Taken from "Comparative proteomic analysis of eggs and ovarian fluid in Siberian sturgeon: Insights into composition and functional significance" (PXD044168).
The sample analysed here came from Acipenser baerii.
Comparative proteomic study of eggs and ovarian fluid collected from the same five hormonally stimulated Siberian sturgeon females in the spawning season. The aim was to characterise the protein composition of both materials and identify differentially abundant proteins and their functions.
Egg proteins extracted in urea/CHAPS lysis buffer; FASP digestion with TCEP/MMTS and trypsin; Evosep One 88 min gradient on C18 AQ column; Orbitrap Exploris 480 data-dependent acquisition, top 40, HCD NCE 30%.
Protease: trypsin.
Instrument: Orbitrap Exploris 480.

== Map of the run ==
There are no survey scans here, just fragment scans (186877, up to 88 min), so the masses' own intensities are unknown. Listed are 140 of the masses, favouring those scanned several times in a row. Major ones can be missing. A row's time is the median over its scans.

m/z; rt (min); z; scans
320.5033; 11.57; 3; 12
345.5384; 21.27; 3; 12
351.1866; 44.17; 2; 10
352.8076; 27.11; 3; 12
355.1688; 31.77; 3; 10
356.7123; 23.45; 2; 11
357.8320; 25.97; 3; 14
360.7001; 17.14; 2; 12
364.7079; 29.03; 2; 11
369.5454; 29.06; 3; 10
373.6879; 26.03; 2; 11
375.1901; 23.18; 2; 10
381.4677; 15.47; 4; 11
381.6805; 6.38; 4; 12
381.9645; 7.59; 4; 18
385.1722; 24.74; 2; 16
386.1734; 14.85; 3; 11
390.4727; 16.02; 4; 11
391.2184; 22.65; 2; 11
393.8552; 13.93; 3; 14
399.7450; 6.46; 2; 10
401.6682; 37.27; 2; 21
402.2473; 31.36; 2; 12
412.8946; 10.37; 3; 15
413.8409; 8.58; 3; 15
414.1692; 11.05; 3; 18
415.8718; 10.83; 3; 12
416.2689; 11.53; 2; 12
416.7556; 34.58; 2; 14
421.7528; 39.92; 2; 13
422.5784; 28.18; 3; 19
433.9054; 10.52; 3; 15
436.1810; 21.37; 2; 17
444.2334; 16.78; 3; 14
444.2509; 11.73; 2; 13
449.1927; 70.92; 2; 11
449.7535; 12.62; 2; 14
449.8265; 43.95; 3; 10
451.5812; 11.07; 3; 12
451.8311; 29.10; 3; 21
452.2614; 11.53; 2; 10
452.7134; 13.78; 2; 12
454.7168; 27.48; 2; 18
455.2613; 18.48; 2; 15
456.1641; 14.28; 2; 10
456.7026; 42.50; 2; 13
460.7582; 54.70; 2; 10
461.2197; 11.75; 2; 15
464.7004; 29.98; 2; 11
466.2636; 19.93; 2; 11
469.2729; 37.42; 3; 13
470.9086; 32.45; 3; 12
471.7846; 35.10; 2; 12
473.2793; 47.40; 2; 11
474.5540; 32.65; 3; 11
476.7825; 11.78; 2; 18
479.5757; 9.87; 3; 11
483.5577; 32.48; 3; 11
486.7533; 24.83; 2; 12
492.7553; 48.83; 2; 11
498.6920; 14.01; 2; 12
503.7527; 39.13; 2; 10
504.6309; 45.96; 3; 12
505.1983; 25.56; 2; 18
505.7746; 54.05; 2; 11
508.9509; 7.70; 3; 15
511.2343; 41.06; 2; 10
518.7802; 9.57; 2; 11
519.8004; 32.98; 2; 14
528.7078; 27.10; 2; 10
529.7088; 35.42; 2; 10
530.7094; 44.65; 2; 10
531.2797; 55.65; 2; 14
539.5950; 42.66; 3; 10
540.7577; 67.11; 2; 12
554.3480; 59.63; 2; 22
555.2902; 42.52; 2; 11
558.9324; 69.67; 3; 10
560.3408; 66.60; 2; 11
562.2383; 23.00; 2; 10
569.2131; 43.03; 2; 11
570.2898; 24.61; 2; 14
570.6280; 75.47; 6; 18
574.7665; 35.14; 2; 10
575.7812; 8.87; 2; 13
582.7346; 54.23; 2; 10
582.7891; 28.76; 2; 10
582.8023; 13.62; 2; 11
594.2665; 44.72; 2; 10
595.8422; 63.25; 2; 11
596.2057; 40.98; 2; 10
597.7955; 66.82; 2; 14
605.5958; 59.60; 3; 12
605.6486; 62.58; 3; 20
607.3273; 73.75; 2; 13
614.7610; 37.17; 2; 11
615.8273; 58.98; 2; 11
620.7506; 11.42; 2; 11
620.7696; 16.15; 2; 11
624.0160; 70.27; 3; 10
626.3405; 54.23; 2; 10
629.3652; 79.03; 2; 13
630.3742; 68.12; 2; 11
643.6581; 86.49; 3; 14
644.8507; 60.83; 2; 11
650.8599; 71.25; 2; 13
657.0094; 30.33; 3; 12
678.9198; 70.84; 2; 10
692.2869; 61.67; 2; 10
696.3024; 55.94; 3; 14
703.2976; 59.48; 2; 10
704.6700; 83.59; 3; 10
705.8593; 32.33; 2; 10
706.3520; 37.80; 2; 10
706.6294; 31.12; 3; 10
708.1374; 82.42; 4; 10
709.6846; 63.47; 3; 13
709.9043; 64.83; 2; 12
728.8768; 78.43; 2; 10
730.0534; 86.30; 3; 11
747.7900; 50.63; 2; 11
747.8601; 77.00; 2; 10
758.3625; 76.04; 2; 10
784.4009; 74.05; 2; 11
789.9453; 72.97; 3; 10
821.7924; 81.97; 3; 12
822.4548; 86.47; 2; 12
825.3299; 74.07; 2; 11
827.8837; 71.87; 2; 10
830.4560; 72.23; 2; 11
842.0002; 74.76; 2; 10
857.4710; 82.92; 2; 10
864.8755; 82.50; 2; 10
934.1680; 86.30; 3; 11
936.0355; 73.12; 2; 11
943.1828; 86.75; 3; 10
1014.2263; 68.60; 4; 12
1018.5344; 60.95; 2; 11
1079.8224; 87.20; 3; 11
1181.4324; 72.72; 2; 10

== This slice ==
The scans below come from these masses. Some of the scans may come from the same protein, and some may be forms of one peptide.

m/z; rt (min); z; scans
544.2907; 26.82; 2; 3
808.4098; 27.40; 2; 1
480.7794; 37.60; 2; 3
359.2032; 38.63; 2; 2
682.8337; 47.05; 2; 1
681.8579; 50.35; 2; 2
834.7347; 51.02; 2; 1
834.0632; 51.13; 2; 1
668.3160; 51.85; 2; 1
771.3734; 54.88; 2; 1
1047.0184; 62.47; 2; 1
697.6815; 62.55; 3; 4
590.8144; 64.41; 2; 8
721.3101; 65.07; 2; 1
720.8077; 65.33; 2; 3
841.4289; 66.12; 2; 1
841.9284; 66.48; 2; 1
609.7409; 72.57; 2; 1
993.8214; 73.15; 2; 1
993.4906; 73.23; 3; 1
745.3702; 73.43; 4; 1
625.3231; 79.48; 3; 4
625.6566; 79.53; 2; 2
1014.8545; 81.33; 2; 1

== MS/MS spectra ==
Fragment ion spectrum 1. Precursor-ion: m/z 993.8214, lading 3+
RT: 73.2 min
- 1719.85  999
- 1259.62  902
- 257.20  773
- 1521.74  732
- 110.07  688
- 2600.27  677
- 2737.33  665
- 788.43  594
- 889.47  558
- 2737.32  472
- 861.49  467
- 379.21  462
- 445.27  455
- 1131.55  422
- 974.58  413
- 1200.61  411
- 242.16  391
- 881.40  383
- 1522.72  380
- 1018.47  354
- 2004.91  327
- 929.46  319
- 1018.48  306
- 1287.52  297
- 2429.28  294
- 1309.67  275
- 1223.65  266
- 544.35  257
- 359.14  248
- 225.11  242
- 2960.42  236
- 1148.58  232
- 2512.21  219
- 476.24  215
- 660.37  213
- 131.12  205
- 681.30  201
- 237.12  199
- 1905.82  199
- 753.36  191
Peaks accounted for: 544.35 [y5]; 861.49 [y8]; 974.58 [y9]; 1309.67 [y12]; 1521.74 [y14]; 1719.85 [y16]; 2600.27 [y24]; 2737.32 [y25]; 379.21 [b3]; 1131.55 [b10]; 1259.62 [b11]; 1905.82 [b17]; 2004.91 [b18]; 225.11 [b4-NH3++]; 110.07 [immonium H]
Proposed peptide: IQHSITAQDHQPTPDSC[+45.9877]VISMVVGQLK picked at isotope +1 (prob. 90%)

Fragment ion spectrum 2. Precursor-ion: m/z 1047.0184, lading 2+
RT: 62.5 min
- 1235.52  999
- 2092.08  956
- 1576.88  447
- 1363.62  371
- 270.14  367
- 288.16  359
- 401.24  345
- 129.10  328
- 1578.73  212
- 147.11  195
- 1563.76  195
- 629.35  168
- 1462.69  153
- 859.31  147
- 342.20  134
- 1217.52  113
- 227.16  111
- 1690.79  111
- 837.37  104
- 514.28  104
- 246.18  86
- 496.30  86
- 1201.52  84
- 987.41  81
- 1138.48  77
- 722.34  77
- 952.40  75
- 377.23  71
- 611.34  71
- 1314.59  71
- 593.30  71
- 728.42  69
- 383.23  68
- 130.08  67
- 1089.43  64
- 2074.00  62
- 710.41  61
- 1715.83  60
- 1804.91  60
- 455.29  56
Peaks accounted for: 246.18 [y2]; 377.23 [y3]; 593.30 [y5]; 722.34 [y6]; 837.37 [y7]; 952.40 [y8]; 1138.48 [y9]; 1235.52 [y10]; 1363.62 [y11]; 1462.69 [y12]; 1690.79 [y14]; 288.16 [b3]; 401.24 [b4]; 629.35 [b6]; 728.42 [b7]; 129.10 [y1-H2O]; 1217.52 [y10-H2O]; 270.14 [b3-H2O]; 383.23 [b4-H2O]; 611.34 [b6-H2O]; 710.41 [b7-H2O]; 342.20 [internal LLD]; 455.29 [internal ILLD]
Proposed peptide: SSILLDVKPWDDETDMVK picked at isotope +2 (prob. 99%)

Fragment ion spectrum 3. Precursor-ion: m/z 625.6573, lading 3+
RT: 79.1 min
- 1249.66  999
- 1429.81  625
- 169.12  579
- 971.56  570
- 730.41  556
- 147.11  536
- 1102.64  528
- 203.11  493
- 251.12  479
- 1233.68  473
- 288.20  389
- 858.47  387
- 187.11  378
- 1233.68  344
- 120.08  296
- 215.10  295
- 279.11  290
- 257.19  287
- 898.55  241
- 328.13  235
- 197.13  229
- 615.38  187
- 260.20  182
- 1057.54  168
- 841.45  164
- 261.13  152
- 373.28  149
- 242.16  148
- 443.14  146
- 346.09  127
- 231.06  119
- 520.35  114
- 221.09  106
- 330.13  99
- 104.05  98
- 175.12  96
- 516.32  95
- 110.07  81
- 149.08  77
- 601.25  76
Peaks accounted for: 260.20 [y2]; 373.28 [y3]; 520.35 [y4]; 898.55 [y7]; 1102.64 [y9]; 1233.68 [y10]; 1429.81 [y12]; 215.10 [b2]; 330.13 [b3]; 187.11 [a2]; 346.09 [internal DDD]; 443.14 [internal DDDP]; 104.05 [immonium M]; 110.07 [immonium H]; 120.08 [immonium F]
Proposed peptide: VDDDPVMGFHQLFLLK picked at isotope +1 (prob. 99%)

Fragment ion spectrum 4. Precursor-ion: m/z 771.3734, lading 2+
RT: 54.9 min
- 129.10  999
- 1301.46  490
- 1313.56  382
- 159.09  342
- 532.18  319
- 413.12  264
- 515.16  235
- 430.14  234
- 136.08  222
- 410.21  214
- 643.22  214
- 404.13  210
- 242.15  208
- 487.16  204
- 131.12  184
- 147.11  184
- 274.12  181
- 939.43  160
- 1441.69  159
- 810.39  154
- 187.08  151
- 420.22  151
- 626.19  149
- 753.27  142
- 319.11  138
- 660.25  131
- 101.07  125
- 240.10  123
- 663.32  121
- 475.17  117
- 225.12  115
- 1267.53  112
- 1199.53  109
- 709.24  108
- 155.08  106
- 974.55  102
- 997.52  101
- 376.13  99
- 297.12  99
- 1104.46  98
Peaks accounted for: 147.11 [y1]; 420.22 [y3]; 663.32 [y5]; 810.39 [y6]; 939.43 [y7]; 1199.53 [y9]; 1313.56 [y10]; 159.09 [immonium W]
Proposed peptide: VKNEMEFGWSWK picked at isotope +1 (prob. 90%)

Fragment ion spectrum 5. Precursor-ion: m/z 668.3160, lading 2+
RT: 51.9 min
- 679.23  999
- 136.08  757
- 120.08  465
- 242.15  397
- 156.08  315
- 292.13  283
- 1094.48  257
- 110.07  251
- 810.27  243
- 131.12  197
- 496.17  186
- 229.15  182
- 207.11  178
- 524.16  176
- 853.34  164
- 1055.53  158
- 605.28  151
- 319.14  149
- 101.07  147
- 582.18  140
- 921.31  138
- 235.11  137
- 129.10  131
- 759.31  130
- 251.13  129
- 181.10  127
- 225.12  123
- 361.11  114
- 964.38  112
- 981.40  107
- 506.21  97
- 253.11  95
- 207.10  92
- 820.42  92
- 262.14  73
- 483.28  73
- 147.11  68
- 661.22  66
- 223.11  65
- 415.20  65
Peaks accounted for: 147.11 [y1]; 262.14 [y2]; 506.21 [y4]; 605.28 [y5]; 853.34 [y7]; 981.40 [y8]; 1094.48 [y9]; 242.15 [b2]; 964.38 [y8-NH3]; 225.12 [b2-NH3]; 101.07 [immonium Q]
Proposed peptide: LQIQC[+45.9877]VVEDDK (prob. 99%)

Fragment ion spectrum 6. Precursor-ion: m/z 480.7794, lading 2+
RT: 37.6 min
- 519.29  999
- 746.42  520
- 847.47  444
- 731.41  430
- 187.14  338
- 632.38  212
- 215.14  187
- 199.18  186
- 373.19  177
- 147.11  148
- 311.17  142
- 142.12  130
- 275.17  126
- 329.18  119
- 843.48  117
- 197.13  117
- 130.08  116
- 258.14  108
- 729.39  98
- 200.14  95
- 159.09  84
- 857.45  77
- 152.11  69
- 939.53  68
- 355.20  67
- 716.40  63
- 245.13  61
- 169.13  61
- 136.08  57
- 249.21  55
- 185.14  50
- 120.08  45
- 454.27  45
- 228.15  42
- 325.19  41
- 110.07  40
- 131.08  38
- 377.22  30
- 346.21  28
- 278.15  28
Peaks accounted for: 147.11 [y1]; 275.17 [y2]; 519.29 [y4]; 632.38 [y5]; 746.42 [y6]; 847.47 [y7]; 215.14 [b2]; 329.18 [b3]; 258.14 [y2-NH3]; 729.39 [y6-NH3]; 197.13 [b2-H2O]; 311.17 [b3-H2O]; 187.14 [a2]; 245.13 [internal PF]; 325.19 [internal NLP]; 373.19 [internal PFQ]; 120.08 [immonium F]
Proposed peptide: LTNLPFQK (prob. 99%)

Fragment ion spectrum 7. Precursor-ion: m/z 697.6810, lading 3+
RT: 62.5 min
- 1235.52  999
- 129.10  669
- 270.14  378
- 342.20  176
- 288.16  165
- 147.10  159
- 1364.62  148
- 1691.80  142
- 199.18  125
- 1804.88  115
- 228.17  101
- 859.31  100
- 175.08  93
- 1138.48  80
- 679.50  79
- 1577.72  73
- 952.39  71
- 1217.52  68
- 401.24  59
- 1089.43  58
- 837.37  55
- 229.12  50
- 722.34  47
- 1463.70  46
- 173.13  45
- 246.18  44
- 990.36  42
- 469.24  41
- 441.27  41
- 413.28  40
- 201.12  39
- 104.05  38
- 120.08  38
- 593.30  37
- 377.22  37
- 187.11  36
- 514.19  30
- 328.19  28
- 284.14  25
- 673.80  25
Peaks accounted for: 246.18 [y2]; 377.22 [y3]; 593.30 [y5]; 722.34 [y6]; 837.37 [y7]; 952.39 [y8]; 1138.48 [y9]; 1235.52 [y10]; 1577.72 [y13]; 288.16 [b3]; 401.24 [b4]; 1217.52 [y10-H2O]; 673.80 [y11-NH3++]; 270.14 [b3-H2O]; 201.12 [internal SI]; 284.14 [internal PW]; 328.19 [internal LDV]; 342.20 [internal LLD]; 441.27 [internal LLDV]; 514.19 [internal PWDD]; 104.05 [immonium M]
Proposed peptide: SSILLDVKPWDDETDMVK (prob. 99%)

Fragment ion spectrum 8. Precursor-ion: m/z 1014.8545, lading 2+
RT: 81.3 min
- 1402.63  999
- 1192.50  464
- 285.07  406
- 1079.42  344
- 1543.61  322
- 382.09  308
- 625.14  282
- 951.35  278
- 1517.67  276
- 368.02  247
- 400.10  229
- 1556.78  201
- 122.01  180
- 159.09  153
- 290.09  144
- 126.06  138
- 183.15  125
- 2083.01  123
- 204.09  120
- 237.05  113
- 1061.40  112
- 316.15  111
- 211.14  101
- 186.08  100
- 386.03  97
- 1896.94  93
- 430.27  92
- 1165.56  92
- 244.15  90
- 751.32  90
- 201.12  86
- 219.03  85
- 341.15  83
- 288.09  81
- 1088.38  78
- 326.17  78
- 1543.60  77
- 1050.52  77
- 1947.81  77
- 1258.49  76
Peaks accounted for: 1088.38 [y9]; 1258.49 [y11]; 1543.61 [y14]; 386.03 [b3]; 219.03 [b2-H2O]; 368.02 [b3-H2O]; 122.01 [a1]
Proposed peptide: C[+45.9877]SC[+45.9877]VPSTGLQC[+45.9877]MEASC[+45.9877]PK picked at isotope +1 (prob. 60%)

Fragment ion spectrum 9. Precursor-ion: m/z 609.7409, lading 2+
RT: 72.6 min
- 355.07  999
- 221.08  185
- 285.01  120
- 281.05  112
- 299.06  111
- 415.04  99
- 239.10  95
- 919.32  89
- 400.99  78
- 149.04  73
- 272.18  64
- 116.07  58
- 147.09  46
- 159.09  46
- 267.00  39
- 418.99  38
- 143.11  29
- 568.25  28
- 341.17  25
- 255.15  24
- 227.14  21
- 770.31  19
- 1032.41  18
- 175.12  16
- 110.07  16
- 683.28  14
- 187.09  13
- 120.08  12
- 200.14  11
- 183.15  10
Peaks accounted for: 175.12 [y1]; 568.25 [y4]; 683.28 [y5]; 770.31 [y6]; 919.32 [y7]; 1032.41 [y8]; 272.18 [a2]; 120.08 [immonium F]; 159.09 [immonium W]
Proposed peptide: WIC[+45.9877]SN[+0.9840]DMFR (prob. 90%)

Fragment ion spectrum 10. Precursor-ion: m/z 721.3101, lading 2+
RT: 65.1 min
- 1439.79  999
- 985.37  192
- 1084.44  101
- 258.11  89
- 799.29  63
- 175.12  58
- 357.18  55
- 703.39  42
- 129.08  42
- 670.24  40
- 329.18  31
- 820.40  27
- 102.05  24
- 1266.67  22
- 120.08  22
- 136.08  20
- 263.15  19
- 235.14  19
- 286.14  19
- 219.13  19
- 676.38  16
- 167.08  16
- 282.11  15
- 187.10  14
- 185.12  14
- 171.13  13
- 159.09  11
Peaks accounted for: 175.12 [y1]; 670.24 [y5]; 799.29 [y6]; 985.37 [y7]; 1084.44 [y8]; 258.11 [b3]; 357.18 [b4]; 329.18 [a4]; 286.14 [internal GEV]; 102.05 [immonium E]; 159.09 [immonium W]
Proposed peptide: AGEVVWEQMC[+45.9877]SR picked at isotope +1 (prob. 99%)

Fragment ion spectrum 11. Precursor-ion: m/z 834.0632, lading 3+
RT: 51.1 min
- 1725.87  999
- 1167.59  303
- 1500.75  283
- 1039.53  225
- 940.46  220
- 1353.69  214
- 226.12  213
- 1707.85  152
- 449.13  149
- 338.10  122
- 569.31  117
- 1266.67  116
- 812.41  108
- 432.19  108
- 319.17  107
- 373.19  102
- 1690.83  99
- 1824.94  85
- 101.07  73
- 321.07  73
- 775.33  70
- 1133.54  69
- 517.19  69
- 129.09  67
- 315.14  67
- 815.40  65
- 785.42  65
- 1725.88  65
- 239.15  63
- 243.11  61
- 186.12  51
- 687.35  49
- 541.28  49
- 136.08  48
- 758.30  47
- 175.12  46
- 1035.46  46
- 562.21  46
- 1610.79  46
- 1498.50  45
Peaks accounted for: 175.12 [y1]; 319.17 [y3]; 569.31 [y5]; 812.41 [y7]; 940.46 [y8]; 1039.53 [y9]; 1167.59 [y10]; 1266.67 [y11]; 1353.69 [y12]; 1500.75 [y13]; 1725.87 [y15]; 1824.94 [y16]; 321.07 [b3]; 449.13 [b4]; 562.21 [b5]; 775.33 [b7]; 1610.79 [y14-H2O]; 1707.85 [y15-H2O]; 758.30 [b7-NH3]; 226.12 [internal PQ]; 243.11 [internal NQ]; 373.19 [internal PQF]; 687.35 [internal PQFSVQ]; 101.07 [immonium Q]
Proposed peptide: C[+45.9877]GNQINVPQFSVQVQNEHLGSR (prob. 99%)

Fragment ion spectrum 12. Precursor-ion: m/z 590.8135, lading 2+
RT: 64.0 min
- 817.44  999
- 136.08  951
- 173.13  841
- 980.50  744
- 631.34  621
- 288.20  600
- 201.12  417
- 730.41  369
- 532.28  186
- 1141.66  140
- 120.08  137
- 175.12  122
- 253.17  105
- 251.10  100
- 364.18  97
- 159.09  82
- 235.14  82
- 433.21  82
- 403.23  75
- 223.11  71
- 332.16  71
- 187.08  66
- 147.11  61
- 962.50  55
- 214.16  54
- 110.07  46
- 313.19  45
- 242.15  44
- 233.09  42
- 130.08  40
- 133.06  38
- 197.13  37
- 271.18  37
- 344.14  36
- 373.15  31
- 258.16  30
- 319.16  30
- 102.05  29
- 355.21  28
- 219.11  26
Peaks accounted for: 175.12 [y1]; 288.20 [y2]; 403.23 [y3]; 631.34 [y5]; 730.41 [y6]; 817.44 [y7]; 980.50 [y8]; 201.12 [b2]; 271.18 [y2-NH3]; 962.50 [y8-H2O]; 433.21 [b4-H2O]; 173.13 [a2]; 223.11 [internal YS-CO]; 233.09 [internal YS-H2O]; 251.10 [internal YS]; 344.14 [internal VED]; 136.08 [immonium Y]
Proposed peptide: SLYSVVEDLR (prob. 99%)

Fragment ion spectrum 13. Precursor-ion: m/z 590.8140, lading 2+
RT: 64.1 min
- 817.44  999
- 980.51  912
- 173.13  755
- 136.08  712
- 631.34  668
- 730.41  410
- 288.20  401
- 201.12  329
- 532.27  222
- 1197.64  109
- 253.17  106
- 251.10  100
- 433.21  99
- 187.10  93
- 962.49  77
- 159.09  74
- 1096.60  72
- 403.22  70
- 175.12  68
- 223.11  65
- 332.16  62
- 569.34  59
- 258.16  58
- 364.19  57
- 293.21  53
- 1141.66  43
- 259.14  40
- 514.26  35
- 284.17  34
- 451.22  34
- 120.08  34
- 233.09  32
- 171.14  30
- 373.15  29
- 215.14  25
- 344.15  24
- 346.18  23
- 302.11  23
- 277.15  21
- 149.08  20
Same precursor as scan 12 and at about the same time. Recurring here: that scan's b2, y1, y2, y5, y6, y7 and y8.
Peaks accounted for: 175.12 [y1]; 288.20 [y2]; 532.27 [y4]; 631.34 [y5]; 730.41 [y6]; 817.44 [y7]; 980.51 [y8]; 201.12 [b2]; 364.19 [b3]; 451.22 [b4]; 514.26 [y4-H2O]; 962.49 [y8-H2O]; 346.18 [b3-H2O]; 433.21 [b4-H2O]; 173.13 [a2]; 223.11 [internal YS-CO]; 233.09 [internal YS-H2O]; 251.10 [internal YS]; 277.15 [internal LY]; 344.15 [internal VED]; 136.08 [immonium Y]
Proposed peptide: SLYSVVEDLR (prob. 99%)

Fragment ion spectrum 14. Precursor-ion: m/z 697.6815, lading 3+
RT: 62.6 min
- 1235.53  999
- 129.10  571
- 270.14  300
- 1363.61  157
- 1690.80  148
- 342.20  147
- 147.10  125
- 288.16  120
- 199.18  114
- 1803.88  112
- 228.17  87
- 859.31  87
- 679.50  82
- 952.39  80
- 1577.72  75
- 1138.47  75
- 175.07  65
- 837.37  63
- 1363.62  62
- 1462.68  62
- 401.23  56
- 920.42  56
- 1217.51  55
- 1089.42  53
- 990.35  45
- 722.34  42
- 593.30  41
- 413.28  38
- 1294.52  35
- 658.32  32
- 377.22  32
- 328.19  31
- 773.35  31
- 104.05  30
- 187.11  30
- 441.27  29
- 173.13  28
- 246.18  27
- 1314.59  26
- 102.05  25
Same precursor as scan 7 and at about the same time. Recurring here: scan 7's y3, y5, y6, y7, y8, y9, y10 and y13.
Peaks accounted for: 246.18 [y2]; 377.22 [y3]; 593.30 [y5]; 722.34 [y6]; 837.37 [y7]; 952.39 [y8]; 1138.47 [y9]; 1235.53 [y10]; 1363.62 [y11]; 1462.68 [y12]; 1577.72 [y13]; 1690.80 [y14]; 1803.88 [y15]; 288.16 [b3]; 129.10 [y1-H2O]; 1217.51 [y10-H2O]; 270.14 [b3-H2O]; 328.19 [internal LDV]; 342.20 [internal LLD]; 441.27 [internal LLDV]; 102.05 [immonium E]; 104.05 [immonium M]
Proposed peptide: SSILLDVKPWDDETDMVK (prob. 99%)

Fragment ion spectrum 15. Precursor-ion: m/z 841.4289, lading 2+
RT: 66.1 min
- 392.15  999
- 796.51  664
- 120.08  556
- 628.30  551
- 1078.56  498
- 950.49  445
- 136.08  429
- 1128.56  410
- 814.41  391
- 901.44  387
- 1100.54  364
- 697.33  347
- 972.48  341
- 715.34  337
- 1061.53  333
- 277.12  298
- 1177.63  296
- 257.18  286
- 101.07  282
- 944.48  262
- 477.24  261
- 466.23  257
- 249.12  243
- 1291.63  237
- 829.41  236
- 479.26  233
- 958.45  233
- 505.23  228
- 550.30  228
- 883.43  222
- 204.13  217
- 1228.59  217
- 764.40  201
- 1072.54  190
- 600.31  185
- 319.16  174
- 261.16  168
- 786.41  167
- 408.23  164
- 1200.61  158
Peaks accounted for: 261.16 [y2]; 408.23 [y3]; 479.26 [y4]; 550.30 [y5]; 764.40 [y7]; 950.49 [y9]; 1078.56 [y10]; 1177.63 [y11]; 277.12 [b2]; 392.15 [b3]; 505.23 [b4]; 1061.53 [y10-NH3]; 715.34 [b6-NH3]; 901.44 [b8-NH3]; 249.12 [a2]; 477.24 [a4]; 101.07 [immonium Q]; 120.08 [immonium F]
Proposed peptide: FEDLVQSVDVAAFNK (prob. 99%)
Probable second peptide in the scan: RADEGVSVSAQQYGLESLYFDGK/3 at m/z 840.41, with 204.13 [y2]; 319.16 [y3]; 466.23 [y4]; 628.30 [b6]; 814.41 [b8]; 829.41 [y7]; 972.48 [b10]; 1100.54 [b11]; 1128.56 [y10]; 1228.59 [b12]; 1291.63 [y11]

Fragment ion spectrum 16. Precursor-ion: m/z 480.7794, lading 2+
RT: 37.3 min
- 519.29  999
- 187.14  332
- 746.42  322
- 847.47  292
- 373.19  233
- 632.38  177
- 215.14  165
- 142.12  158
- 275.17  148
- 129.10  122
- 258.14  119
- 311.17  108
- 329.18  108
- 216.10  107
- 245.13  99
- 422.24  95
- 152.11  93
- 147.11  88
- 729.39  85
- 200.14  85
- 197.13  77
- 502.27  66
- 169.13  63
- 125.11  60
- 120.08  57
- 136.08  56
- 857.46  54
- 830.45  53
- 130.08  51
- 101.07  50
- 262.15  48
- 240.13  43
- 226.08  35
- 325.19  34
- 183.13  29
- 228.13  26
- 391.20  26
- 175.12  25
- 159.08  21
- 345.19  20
Same precursor as scan 6 and at about the same time. Recurring here: that scan's b3, y1, y2, y4, y5, y6 and y7.
Peaks accounted for: 147.11 [y1]; 275.17 [y2]; 422.24 [y3]; 519.29 [y4]; 632.38 [y5]; 746.42 [y6]; 847.47 [y7]; 329.18 [b3]; 258.14 [y2-NH3]; 502.27 [y4-NH3]; 729.39 [y6-NH3]; 830.45 [y7-NH3]; 197.13 [b2-H2O]; 311.17 [b3-H2O]; 187.14 [a2]; 200.14 [internal NL-CO]; 216.10 [internal TN]; 228.13 [internal NL]; 245.13 [internal PF]; 325.19 [internal NLP]; 373.19 [internal PFQ]; 101.07 [immonium Q]; 120.08 [immonium F]
Proposed peptide: LTNLPFQK (prob. 99%)

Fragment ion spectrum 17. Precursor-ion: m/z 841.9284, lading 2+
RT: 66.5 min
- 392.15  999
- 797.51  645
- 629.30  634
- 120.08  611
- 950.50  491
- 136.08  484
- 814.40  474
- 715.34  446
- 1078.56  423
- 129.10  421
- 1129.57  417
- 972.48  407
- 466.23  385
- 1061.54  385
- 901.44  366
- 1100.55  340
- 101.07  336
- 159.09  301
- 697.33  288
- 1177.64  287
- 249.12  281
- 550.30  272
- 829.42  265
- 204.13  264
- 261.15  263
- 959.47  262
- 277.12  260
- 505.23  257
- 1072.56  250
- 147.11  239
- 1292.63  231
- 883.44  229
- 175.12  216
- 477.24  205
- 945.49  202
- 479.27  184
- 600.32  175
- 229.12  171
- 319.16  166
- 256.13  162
Peaks accounted for: 147.11 [y1]; 479.27 [y4]; 550.30 [y5]; 950.50 [y9]; 1078.56 [y10]; 1177.64 [y11]; 277.12 [b2]; 392.15 [b3]; 505.23 [b4]; 1061.54 [y10-NH3]; 715.34 [b6-NH3]; 901.44 [b8-NH3]; 249.12 [a2]; 477.24 [a4]; 229.12 [internal DL]; 101.07 [immonium Q]; 120.08 [immonium F]
Proposed peptide: FEDLVQSVDVAAFNK picked at isotope +1 (prob. 99%)

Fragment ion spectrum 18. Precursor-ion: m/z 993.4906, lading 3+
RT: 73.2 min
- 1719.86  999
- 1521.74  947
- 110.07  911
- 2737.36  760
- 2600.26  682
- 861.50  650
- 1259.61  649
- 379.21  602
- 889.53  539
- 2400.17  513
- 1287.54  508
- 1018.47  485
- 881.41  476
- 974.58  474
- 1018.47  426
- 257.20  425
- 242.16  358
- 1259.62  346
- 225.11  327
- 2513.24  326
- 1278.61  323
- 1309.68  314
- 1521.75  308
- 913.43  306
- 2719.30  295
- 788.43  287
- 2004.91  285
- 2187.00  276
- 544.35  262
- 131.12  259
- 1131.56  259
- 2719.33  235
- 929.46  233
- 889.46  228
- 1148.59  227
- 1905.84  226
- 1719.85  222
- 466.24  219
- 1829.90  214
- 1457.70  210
Peaks accounted for: 544.35 [y5]; 861.50 [y8]; 974.58 [y9]; 1309.68 [y12]; 1521.75 [y14]; 1719.85 [y16]; 2400.17 [y22]; 2513.24 [y23]; 2600.26 [y24]; 2737.36 [y25]; 379.21 [b3]; 466.24 [b4]; 1131.56 [b10]; 1259.61 [b11]; 1457.70 [b13]; 1905.84 [b17]; 2004.91 [b18]; 2719.30 [b25]; 1829.90 [y17-H2O]; 2719.33 [y25-H2O]; 225.11 [b4-NH3++]; 2187.00 [b20-H2O]; 110.07 [immonium H]
Proposed peptide: IQHSITAQDHQPTPDSC[+45.9877]VISMVVGQLK (prob. 99%)

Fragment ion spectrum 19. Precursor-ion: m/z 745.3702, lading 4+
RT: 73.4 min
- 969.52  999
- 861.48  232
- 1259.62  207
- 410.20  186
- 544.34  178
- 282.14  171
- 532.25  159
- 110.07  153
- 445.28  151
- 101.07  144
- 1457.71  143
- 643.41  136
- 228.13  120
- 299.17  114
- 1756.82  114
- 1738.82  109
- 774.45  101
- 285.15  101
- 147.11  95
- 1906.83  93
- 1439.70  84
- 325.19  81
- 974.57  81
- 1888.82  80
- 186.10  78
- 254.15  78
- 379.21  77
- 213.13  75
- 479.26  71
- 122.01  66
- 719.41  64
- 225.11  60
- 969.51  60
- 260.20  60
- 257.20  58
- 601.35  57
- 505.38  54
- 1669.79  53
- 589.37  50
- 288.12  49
Same neutral mass as scan 18, in a different charge state and at about the same time. The peaks in common include scan 18's b3, b11, b13, y5, y8 and y9.
Peaks accounted for: 260.20 [y2]; 445.28 [y4]; 544.34 [y5]; 643.41 [y6]; 774.45 [y7]; 861.48 [y8]; 974.57 [y9]; 379.21 [b3]; 1259.62 [b11]; 1457.71 [b13]; 1669.79 [b15]; 1756.82 [b16]; 225.11 [b4-NH3++]; 1439.70 [b13-H2O]; 1738.82 [b16-H2O]; 1888.82 [b17-NH3]; 285.15 [internal VGQ]; 101.07 [immonium Q]; 110.07 [immonium H]
Proposed peptide: IQHSITAQDHQPTPDSC[+45.9877]VISMVVGQLK (prob. 90%)

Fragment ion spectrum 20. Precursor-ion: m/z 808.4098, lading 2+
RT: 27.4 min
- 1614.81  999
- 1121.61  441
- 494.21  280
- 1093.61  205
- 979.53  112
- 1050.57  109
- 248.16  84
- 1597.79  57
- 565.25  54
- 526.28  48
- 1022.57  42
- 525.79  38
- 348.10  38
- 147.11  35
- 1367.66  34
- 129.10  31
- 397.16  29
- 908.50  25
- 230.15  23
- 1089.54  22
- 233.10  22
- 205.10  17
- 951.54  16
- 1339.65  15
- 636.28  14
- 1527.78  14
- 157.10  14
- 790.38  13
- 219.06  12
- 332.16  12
Peaks accounted for: 147.11 [y1]; 248.16 [y2]; 397.16 [y3]; 494.21 [y4]; 565.25 [y5]; 636.28 [y6]; 1089.54 [y11]; 1527.78 [y16]; 526.28 [b6]; 908.50 [b10]; 979.53 [b11]; 1050.57 [b12]; 525.79 [b12++]; 1121.61 [b13]; 1367.66 [b15]; 129.10 [y1-H2O]; 230.15 [y2-H2O]; 157.10 [a2]; 951.54 [a11]; 1022.57 [a12]; 1093.61 [a13]; 1614.81 [precursor]; 348.10 [internal PC[+45.9877]T]
Proposed peptide: SPAGGRPTLAAAAPC[+45.9877]TK picked at isotope +1 (prob. 99%)

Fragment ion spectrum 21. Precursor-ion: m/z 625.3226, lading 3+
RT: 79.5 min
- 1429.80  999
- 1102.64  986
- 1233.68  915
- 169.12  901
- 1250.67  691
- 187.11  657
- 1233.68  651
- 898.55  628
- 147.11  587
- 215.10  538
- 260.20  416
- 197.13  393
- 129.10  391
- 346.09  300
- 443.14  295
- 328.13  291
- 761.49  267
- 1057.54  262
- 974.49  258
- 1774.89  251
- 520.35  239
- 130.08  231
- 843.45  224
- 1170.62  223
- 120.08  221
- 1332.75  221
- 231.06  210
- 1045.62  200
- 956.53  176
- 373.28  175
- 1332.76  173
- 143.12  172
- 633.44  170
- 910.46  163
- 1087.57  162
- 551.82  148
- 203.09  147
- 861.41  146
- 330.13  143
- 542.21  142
Peaks accounted for: 147.11 [y1]; 260.20 [y2]; 373.28 [y3]; 520.35 [y4]; 633.44 [y5]; 761.49 [y6]; 898.55 [y7]; 1045.62 [y8]; 1102.64 [y9]; 551.82 [y9++]; 1233.68 [y10]; 1332.75 [y11]; 1429.80 [y12]; 1774.89 [y15]; 215.10 [b2]; 330.13 [b3]; 542.21 [b5]; 187.11 [a2]; 197.13 [internal PV]; 231.06 [internal DD]; 346.09 [internal DDD]; 443.14 [internal DDDP]; 120.08 [immonium F]
Proposed peptide: VDDDPVMGFHQLFLLK (prob. 99%)

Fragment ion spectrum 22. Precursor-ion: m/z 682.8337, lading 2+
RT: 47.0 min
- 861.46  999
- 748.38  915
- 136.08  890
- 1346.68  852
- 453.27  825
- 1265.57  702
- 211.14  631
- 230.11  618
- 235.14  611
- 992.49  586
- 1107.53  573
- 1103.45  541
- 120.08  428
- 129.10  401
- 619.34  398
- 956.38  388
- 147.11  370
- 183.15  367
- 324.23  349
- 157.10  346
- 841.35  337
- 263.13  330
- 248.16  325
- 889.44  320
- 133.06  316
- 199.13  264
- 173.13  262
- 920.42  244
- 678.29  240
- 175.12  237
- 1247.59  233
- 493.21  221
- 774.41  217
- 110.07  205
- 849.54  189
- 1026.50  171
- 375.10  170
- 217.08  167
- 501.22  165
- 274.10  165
Peaks accounted for: 248.16 [y2]; 619.34 [y5]; 748.38 [y6]; 861.46 [y7]; 992.49 [y8]; 1107.53 [y9]; 1265.57 [y11]; 157.10 [b2]; 1247.59 [y11-H2O]; 129.10 [a2]; 274.10 [internal GTD]; 501.22 [internal LEEE]
Proposed peptide: VGTDMLEEEITK (prob. 99%)

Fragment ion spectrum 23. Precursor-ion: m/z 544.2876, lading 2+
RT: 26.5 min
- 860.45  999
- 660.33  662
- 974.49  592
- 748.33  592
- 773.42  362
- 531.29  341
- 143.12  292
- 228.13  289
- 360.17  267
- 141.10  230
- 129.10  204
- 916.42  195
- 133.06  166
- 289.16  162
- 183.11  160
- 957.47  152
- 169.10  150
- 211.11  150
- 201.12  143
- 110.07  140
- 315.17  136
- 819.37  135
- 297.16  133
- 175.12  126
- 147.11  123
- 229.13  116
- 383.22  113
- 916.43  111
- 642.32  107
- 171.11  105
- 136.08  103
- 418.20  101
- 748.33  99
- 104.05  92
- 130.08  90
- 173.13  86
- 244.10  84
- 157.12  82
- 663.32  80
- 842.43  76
Peaks accounted for: 175.12 [y1]; 289.16 [y2]; 418.20 [y3]; 531.29 [y4]; 660.33 [y5]; 773.42 [y6]; 860.45 [y7]; 974.49 [y8]; 228.13 [b2]; 315.17 [b3]; 642.32 [y5-H2O]; 842.43 [y7-H2O]; 957.47 [y8-NH3]; 297.16 [b3-H2O]
Proposed peptide: INSLELENR (prob. 90%)

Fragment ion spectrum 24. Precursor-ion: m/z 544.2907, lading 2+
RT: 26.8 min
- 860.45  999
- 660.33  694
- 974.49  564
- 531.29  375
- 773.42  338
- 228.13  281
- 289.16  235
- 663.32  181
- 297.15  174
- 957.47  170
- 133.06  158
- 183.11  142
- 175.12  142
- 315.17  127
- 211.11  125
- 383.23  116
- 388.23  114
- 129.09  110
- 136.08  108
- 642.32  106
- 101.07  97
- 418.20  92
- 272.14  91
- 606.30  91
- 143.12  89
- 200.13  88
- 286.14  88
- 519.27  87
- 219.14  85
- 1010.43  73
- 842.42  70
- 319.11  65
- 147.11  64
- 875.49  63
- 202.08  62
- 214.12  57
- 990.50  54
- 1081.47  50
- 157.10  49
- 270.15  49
Same precursor as scan 23 and at about the same time. The peaks in common include that scan's y1, y2, y3, y4, y5, y6, y7 and y8.
Peaks accounted for: 175.12 [y1]; 289.16 [y2]; 418.20 [y3]; 531.29 [y4]; 660.33 [y5]; 773.42 [y6]; 860.45 [y7]; 974.49 [y8]; 228.13 [b2]; 315.17 [b3]; 272.14 [y2-NH3]; 642.32 [y5-H2O]; 957.47 [y8-NH3]; 211.11 [b2-NH3]; 297.15 [b3-H2O]; 202.08 [internal NS]
Proposed peptide: INSLELENR (prob. 99%)

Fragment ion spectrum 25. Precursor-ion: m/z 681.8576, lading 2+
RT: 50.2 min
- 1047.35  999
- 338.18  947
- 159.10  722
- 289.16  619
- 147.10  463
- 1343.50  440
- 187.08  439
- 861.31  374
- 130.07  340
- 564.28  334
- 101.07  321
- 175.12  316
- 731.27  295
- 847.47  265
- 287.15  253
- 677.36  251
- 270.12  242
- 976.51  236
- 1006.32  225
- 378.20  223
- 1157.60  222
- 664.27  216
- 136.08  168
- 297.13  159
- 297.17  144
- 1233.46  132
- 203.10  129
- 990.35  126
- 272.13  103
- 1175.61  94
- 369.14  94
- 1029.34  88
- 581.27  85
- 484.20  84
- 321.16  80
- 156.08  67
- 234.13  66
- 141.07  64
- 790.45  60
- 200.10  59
Peaks accounted for: 378.20 [y4]; 564.28 [y5]; 677.36 [y6]; 790.45 [y7]; 847.47 [y8]; 976.51 [y9]; 1175.61 [y11]; 1157.60 [y11-H2O]; 101.07 [immonium Q]
Proposed peptide: SVQAEGLLWGSSK picked at isotope +1 (prob. 99%)

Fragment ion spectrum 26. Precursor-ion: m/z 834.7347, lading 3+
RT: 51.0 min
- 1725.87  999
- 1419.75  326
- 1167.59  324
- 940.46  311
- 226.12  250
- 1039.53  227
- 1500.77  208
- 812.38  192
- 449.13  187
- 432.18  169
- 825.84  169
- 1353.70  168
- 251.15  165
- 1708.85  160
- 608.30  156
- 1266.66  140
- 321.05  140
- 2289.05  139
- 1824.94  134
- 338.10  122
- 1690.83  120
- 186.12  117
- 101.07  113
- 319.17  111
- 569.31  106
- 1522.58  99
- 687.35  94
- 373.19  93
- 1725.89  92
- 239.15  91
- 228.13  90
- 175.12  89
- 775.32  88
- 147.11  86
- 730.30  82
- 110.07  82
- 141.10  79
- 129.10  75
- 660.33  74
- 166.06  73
Peaks accounted for: 175.12 [y1]; 319.17 [y3]; 569.31 [y5]; 940.46 [y8]; 1039.53 [y9]; 1167.59 [y10]; 1266.66 [y11]; 1353.70 [y12]; 1500.77 [y13]; 1725.87 [y15]; 1824.94 [y16]; 449.13 [b4]; 775.32 [b7]; 1708.85 [y15-NH3]; 226.12 [internal PQ]; 228.13 [internal IN]; 251.15 [internal HL]; 373.19 [internal PQF]; 687.35 [internal PQFSVQ]; 101.07 [immonium Q]; 110.07 [immonium H]
Proposed peptide: C[+45.9877]GNQINVPQFSVQVQNEHLGSR picked at isotope +2 (prob. 99%)

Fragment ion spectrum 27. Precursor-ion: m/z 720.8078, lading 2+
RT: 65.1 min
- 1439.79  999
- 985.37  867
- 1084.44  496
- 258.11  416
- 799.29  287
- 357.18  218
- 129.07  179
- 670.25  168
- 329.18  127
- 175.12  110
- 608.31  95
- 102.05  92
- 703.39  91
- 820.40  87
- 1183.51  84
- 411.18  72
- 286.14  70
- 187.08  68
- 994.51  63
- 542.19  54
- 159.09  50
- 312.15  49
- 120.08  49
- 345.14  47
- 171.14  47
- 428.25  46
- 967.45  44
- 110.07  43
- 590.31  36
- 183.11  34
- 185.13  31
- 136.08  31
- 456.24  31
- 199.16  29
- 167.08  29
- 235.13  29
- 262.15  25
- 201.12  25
Peaks accounted for: 175.12 [y1]; 262.15 [y2]; 670.25 [y5]; 799.29 [y6]; 985.37 [y7]; 1084.44 [y8]; 1183.51 [y9]; 258.11 [b3]; 357.18 [b4]; 456.24 [b5]; 329.18 [a4]; 428.25 [a5]; 286.14 [internal GEV]; 102.05 [immonium E]
Proposed peptide: AGEVVWEQMC[+45.9877]SR (prob. 99%)

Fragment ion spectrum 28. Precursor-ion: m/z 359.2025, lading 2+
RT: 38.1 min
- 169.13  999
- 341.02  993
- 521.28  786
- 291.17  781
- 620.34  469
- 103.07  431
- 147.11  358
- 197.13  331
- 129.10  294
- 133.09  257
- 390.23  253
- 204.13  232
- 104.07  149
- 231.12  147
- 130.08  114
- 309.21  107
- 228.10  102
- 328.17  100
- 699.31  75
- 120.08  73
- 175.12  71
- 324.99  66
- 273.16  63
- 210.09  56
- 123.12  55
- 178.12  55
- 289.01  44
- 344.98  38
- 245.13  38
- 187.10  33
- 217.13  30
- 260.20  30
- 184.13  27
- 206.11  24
Peaks accounted for: 204.13 [y2]; 291.17 [y3]; 390.23 [y4]; 521.28 [y5]; 620.34 [y6]; 197.13 [b2]; 328.17 [b3]; 129.10 [y1-H2O]; 273.16 [y3-H2O]; 169.13 [a2]; 231.12 [internal VM]
Proposed peptide: PVMVSGK (prob. 99%)

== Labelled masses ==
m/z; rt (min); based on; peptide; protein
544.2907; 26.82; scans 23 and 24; INSLELENR; Elongation factor 1-delta (A0A444U1I1)
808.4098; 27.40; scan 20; SPAGGRPTLAAAAPC[+45.9877]TK picked at isotope +1; Elongation factor 1-delta (A0A444U1I1)
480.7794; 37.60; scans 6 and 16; LTNLPFQK; Nuclear transport factor 2 (A0A662YX08)
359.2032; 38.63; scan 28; PVMVSGK; IgGFc-binding protein (A0A444UZH9)
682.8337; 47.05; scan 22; VGTDMLEEEITK; Elongation factor 1-delta (A0A444U1I1)
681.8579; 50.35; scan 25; SVQAEGLLWGSSK picked at isotope +1; Elongation factor 1-delta (A0A444U1I1)
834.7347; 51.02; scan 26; C[+45.9877]GNQINVPQFSVQVQNEHLGSR picked at isotope +2; IgGFc-binding protein (A0A444UZH9)
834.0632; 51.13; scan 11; C[+45.9877]GNQINVPQFSVQVQNEHLGSR; IgGFc-binding protein (A0A444UZH9)
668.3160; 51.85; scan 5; LQIQC[+45.9877]VVEDDK; Elongation factor 1-delta (A0A444U1I1)
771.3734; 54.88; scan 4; VKNEMEFGWSWK picked at isotope +1; IgGFc-binding protein (A0A444UZH9)
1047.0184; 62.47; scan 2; SSILLDVKPWDDETDMVK picked at isotope +2; Elongation factor 1-delta (A0A444U1I1)
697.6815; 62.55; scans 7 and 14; SSILLDVKPWDDETDMVK; Elongation factor 1-delta (A0A444U1I1)
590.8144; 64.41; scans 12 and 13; SLYSVVEDLR; Elongation factor 1-delta (A0A444U1I1)
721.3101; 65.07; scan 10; AGEVVWEQMC[+45.9877]SR picked at isotope +1; IgGFc-binding protein (A0A444UZH9)
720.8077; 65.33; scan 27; AGEVVWEQMC[+45.9877]SR; IgGFc-binding protein (A0A444UZH9)
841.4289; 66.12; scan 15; FEDLVQSVDVAAFNK; Elongation factor 1-delta (A0A444U1I1)
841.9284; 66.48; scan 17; FEDLVQSVDVAAFNK picked at isotope +1; Elongation factor 1-delta (A0A444U1I1)
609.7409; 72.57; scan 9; WIC[+45.9877]SN[+0.9840]DMFR; Nuclear transport factor 2 (A0A662YX08)
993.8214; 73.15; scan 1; IQHSITAQDHQPTPDSC[+45.9877]VISMVVGQLK picked at isotope +1; Nuclear transport factor 2 (A0A662YX08)
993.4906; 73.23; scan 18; IQHSITAQDHQPTPDSC[+45.9877]VISMVVGQLK; Nuclear transport factor 2 (A0A662YX08)
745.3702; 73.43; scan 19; IQHSITAQDHQPTPDSC[+45.9877]VISMVVGQLK; Nuclear transport factor 2 (A0A662YX08)
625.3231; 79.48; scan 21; VDDDPVMGFHQLFLLK; Nuclear transport factor 2 (A0A662YX08)
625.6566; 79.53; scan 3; VDDDPVMGFHQLFLLK picked at isotope +1; Nuclear transport factor 2 (A0A662YX08)
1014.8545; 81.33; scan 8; C[+45.9877]SC[+45.9877]VPSTGLQC[+45.9877]MEASC[+45.9877]PK picked at isotope +1 (uncertain); IgGFc-binding protein (A0A444UZH9), if the peptide is right

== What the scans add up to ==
- Scans 1, 3, 6, 9, 16, 18, 19 and 21: 4 peptides of Nuclear transport factor 2 (EOD39_7613, A0A662YX08, Acipenser ruthenus). These scans cover residues 80-130 and 136-144 of its 151 residues.
- Scans 2, 5, 7, 12, 13, 14, 15, 17, 20, 22, 23, 24 and 25: 8 peptides of Elongation factor 1-delta (EOD39_9168, A0A444U1I1, Acipenser ruthenus). These scans cover residues 105-123, 139-155, 210-227, 234-246 and 257-294 of its 295 residues.
- Scans 4, 10, 11, 26, 27 and 28: 4 peptides of IgGFc-binding protein (EOD39_19001, A0A444UZH9, Acipenser ruthenus). These scans cover residues 67-78, 148-169, 377-383 and 931-942 of its 1103 residues. Scan 8 may belong here too.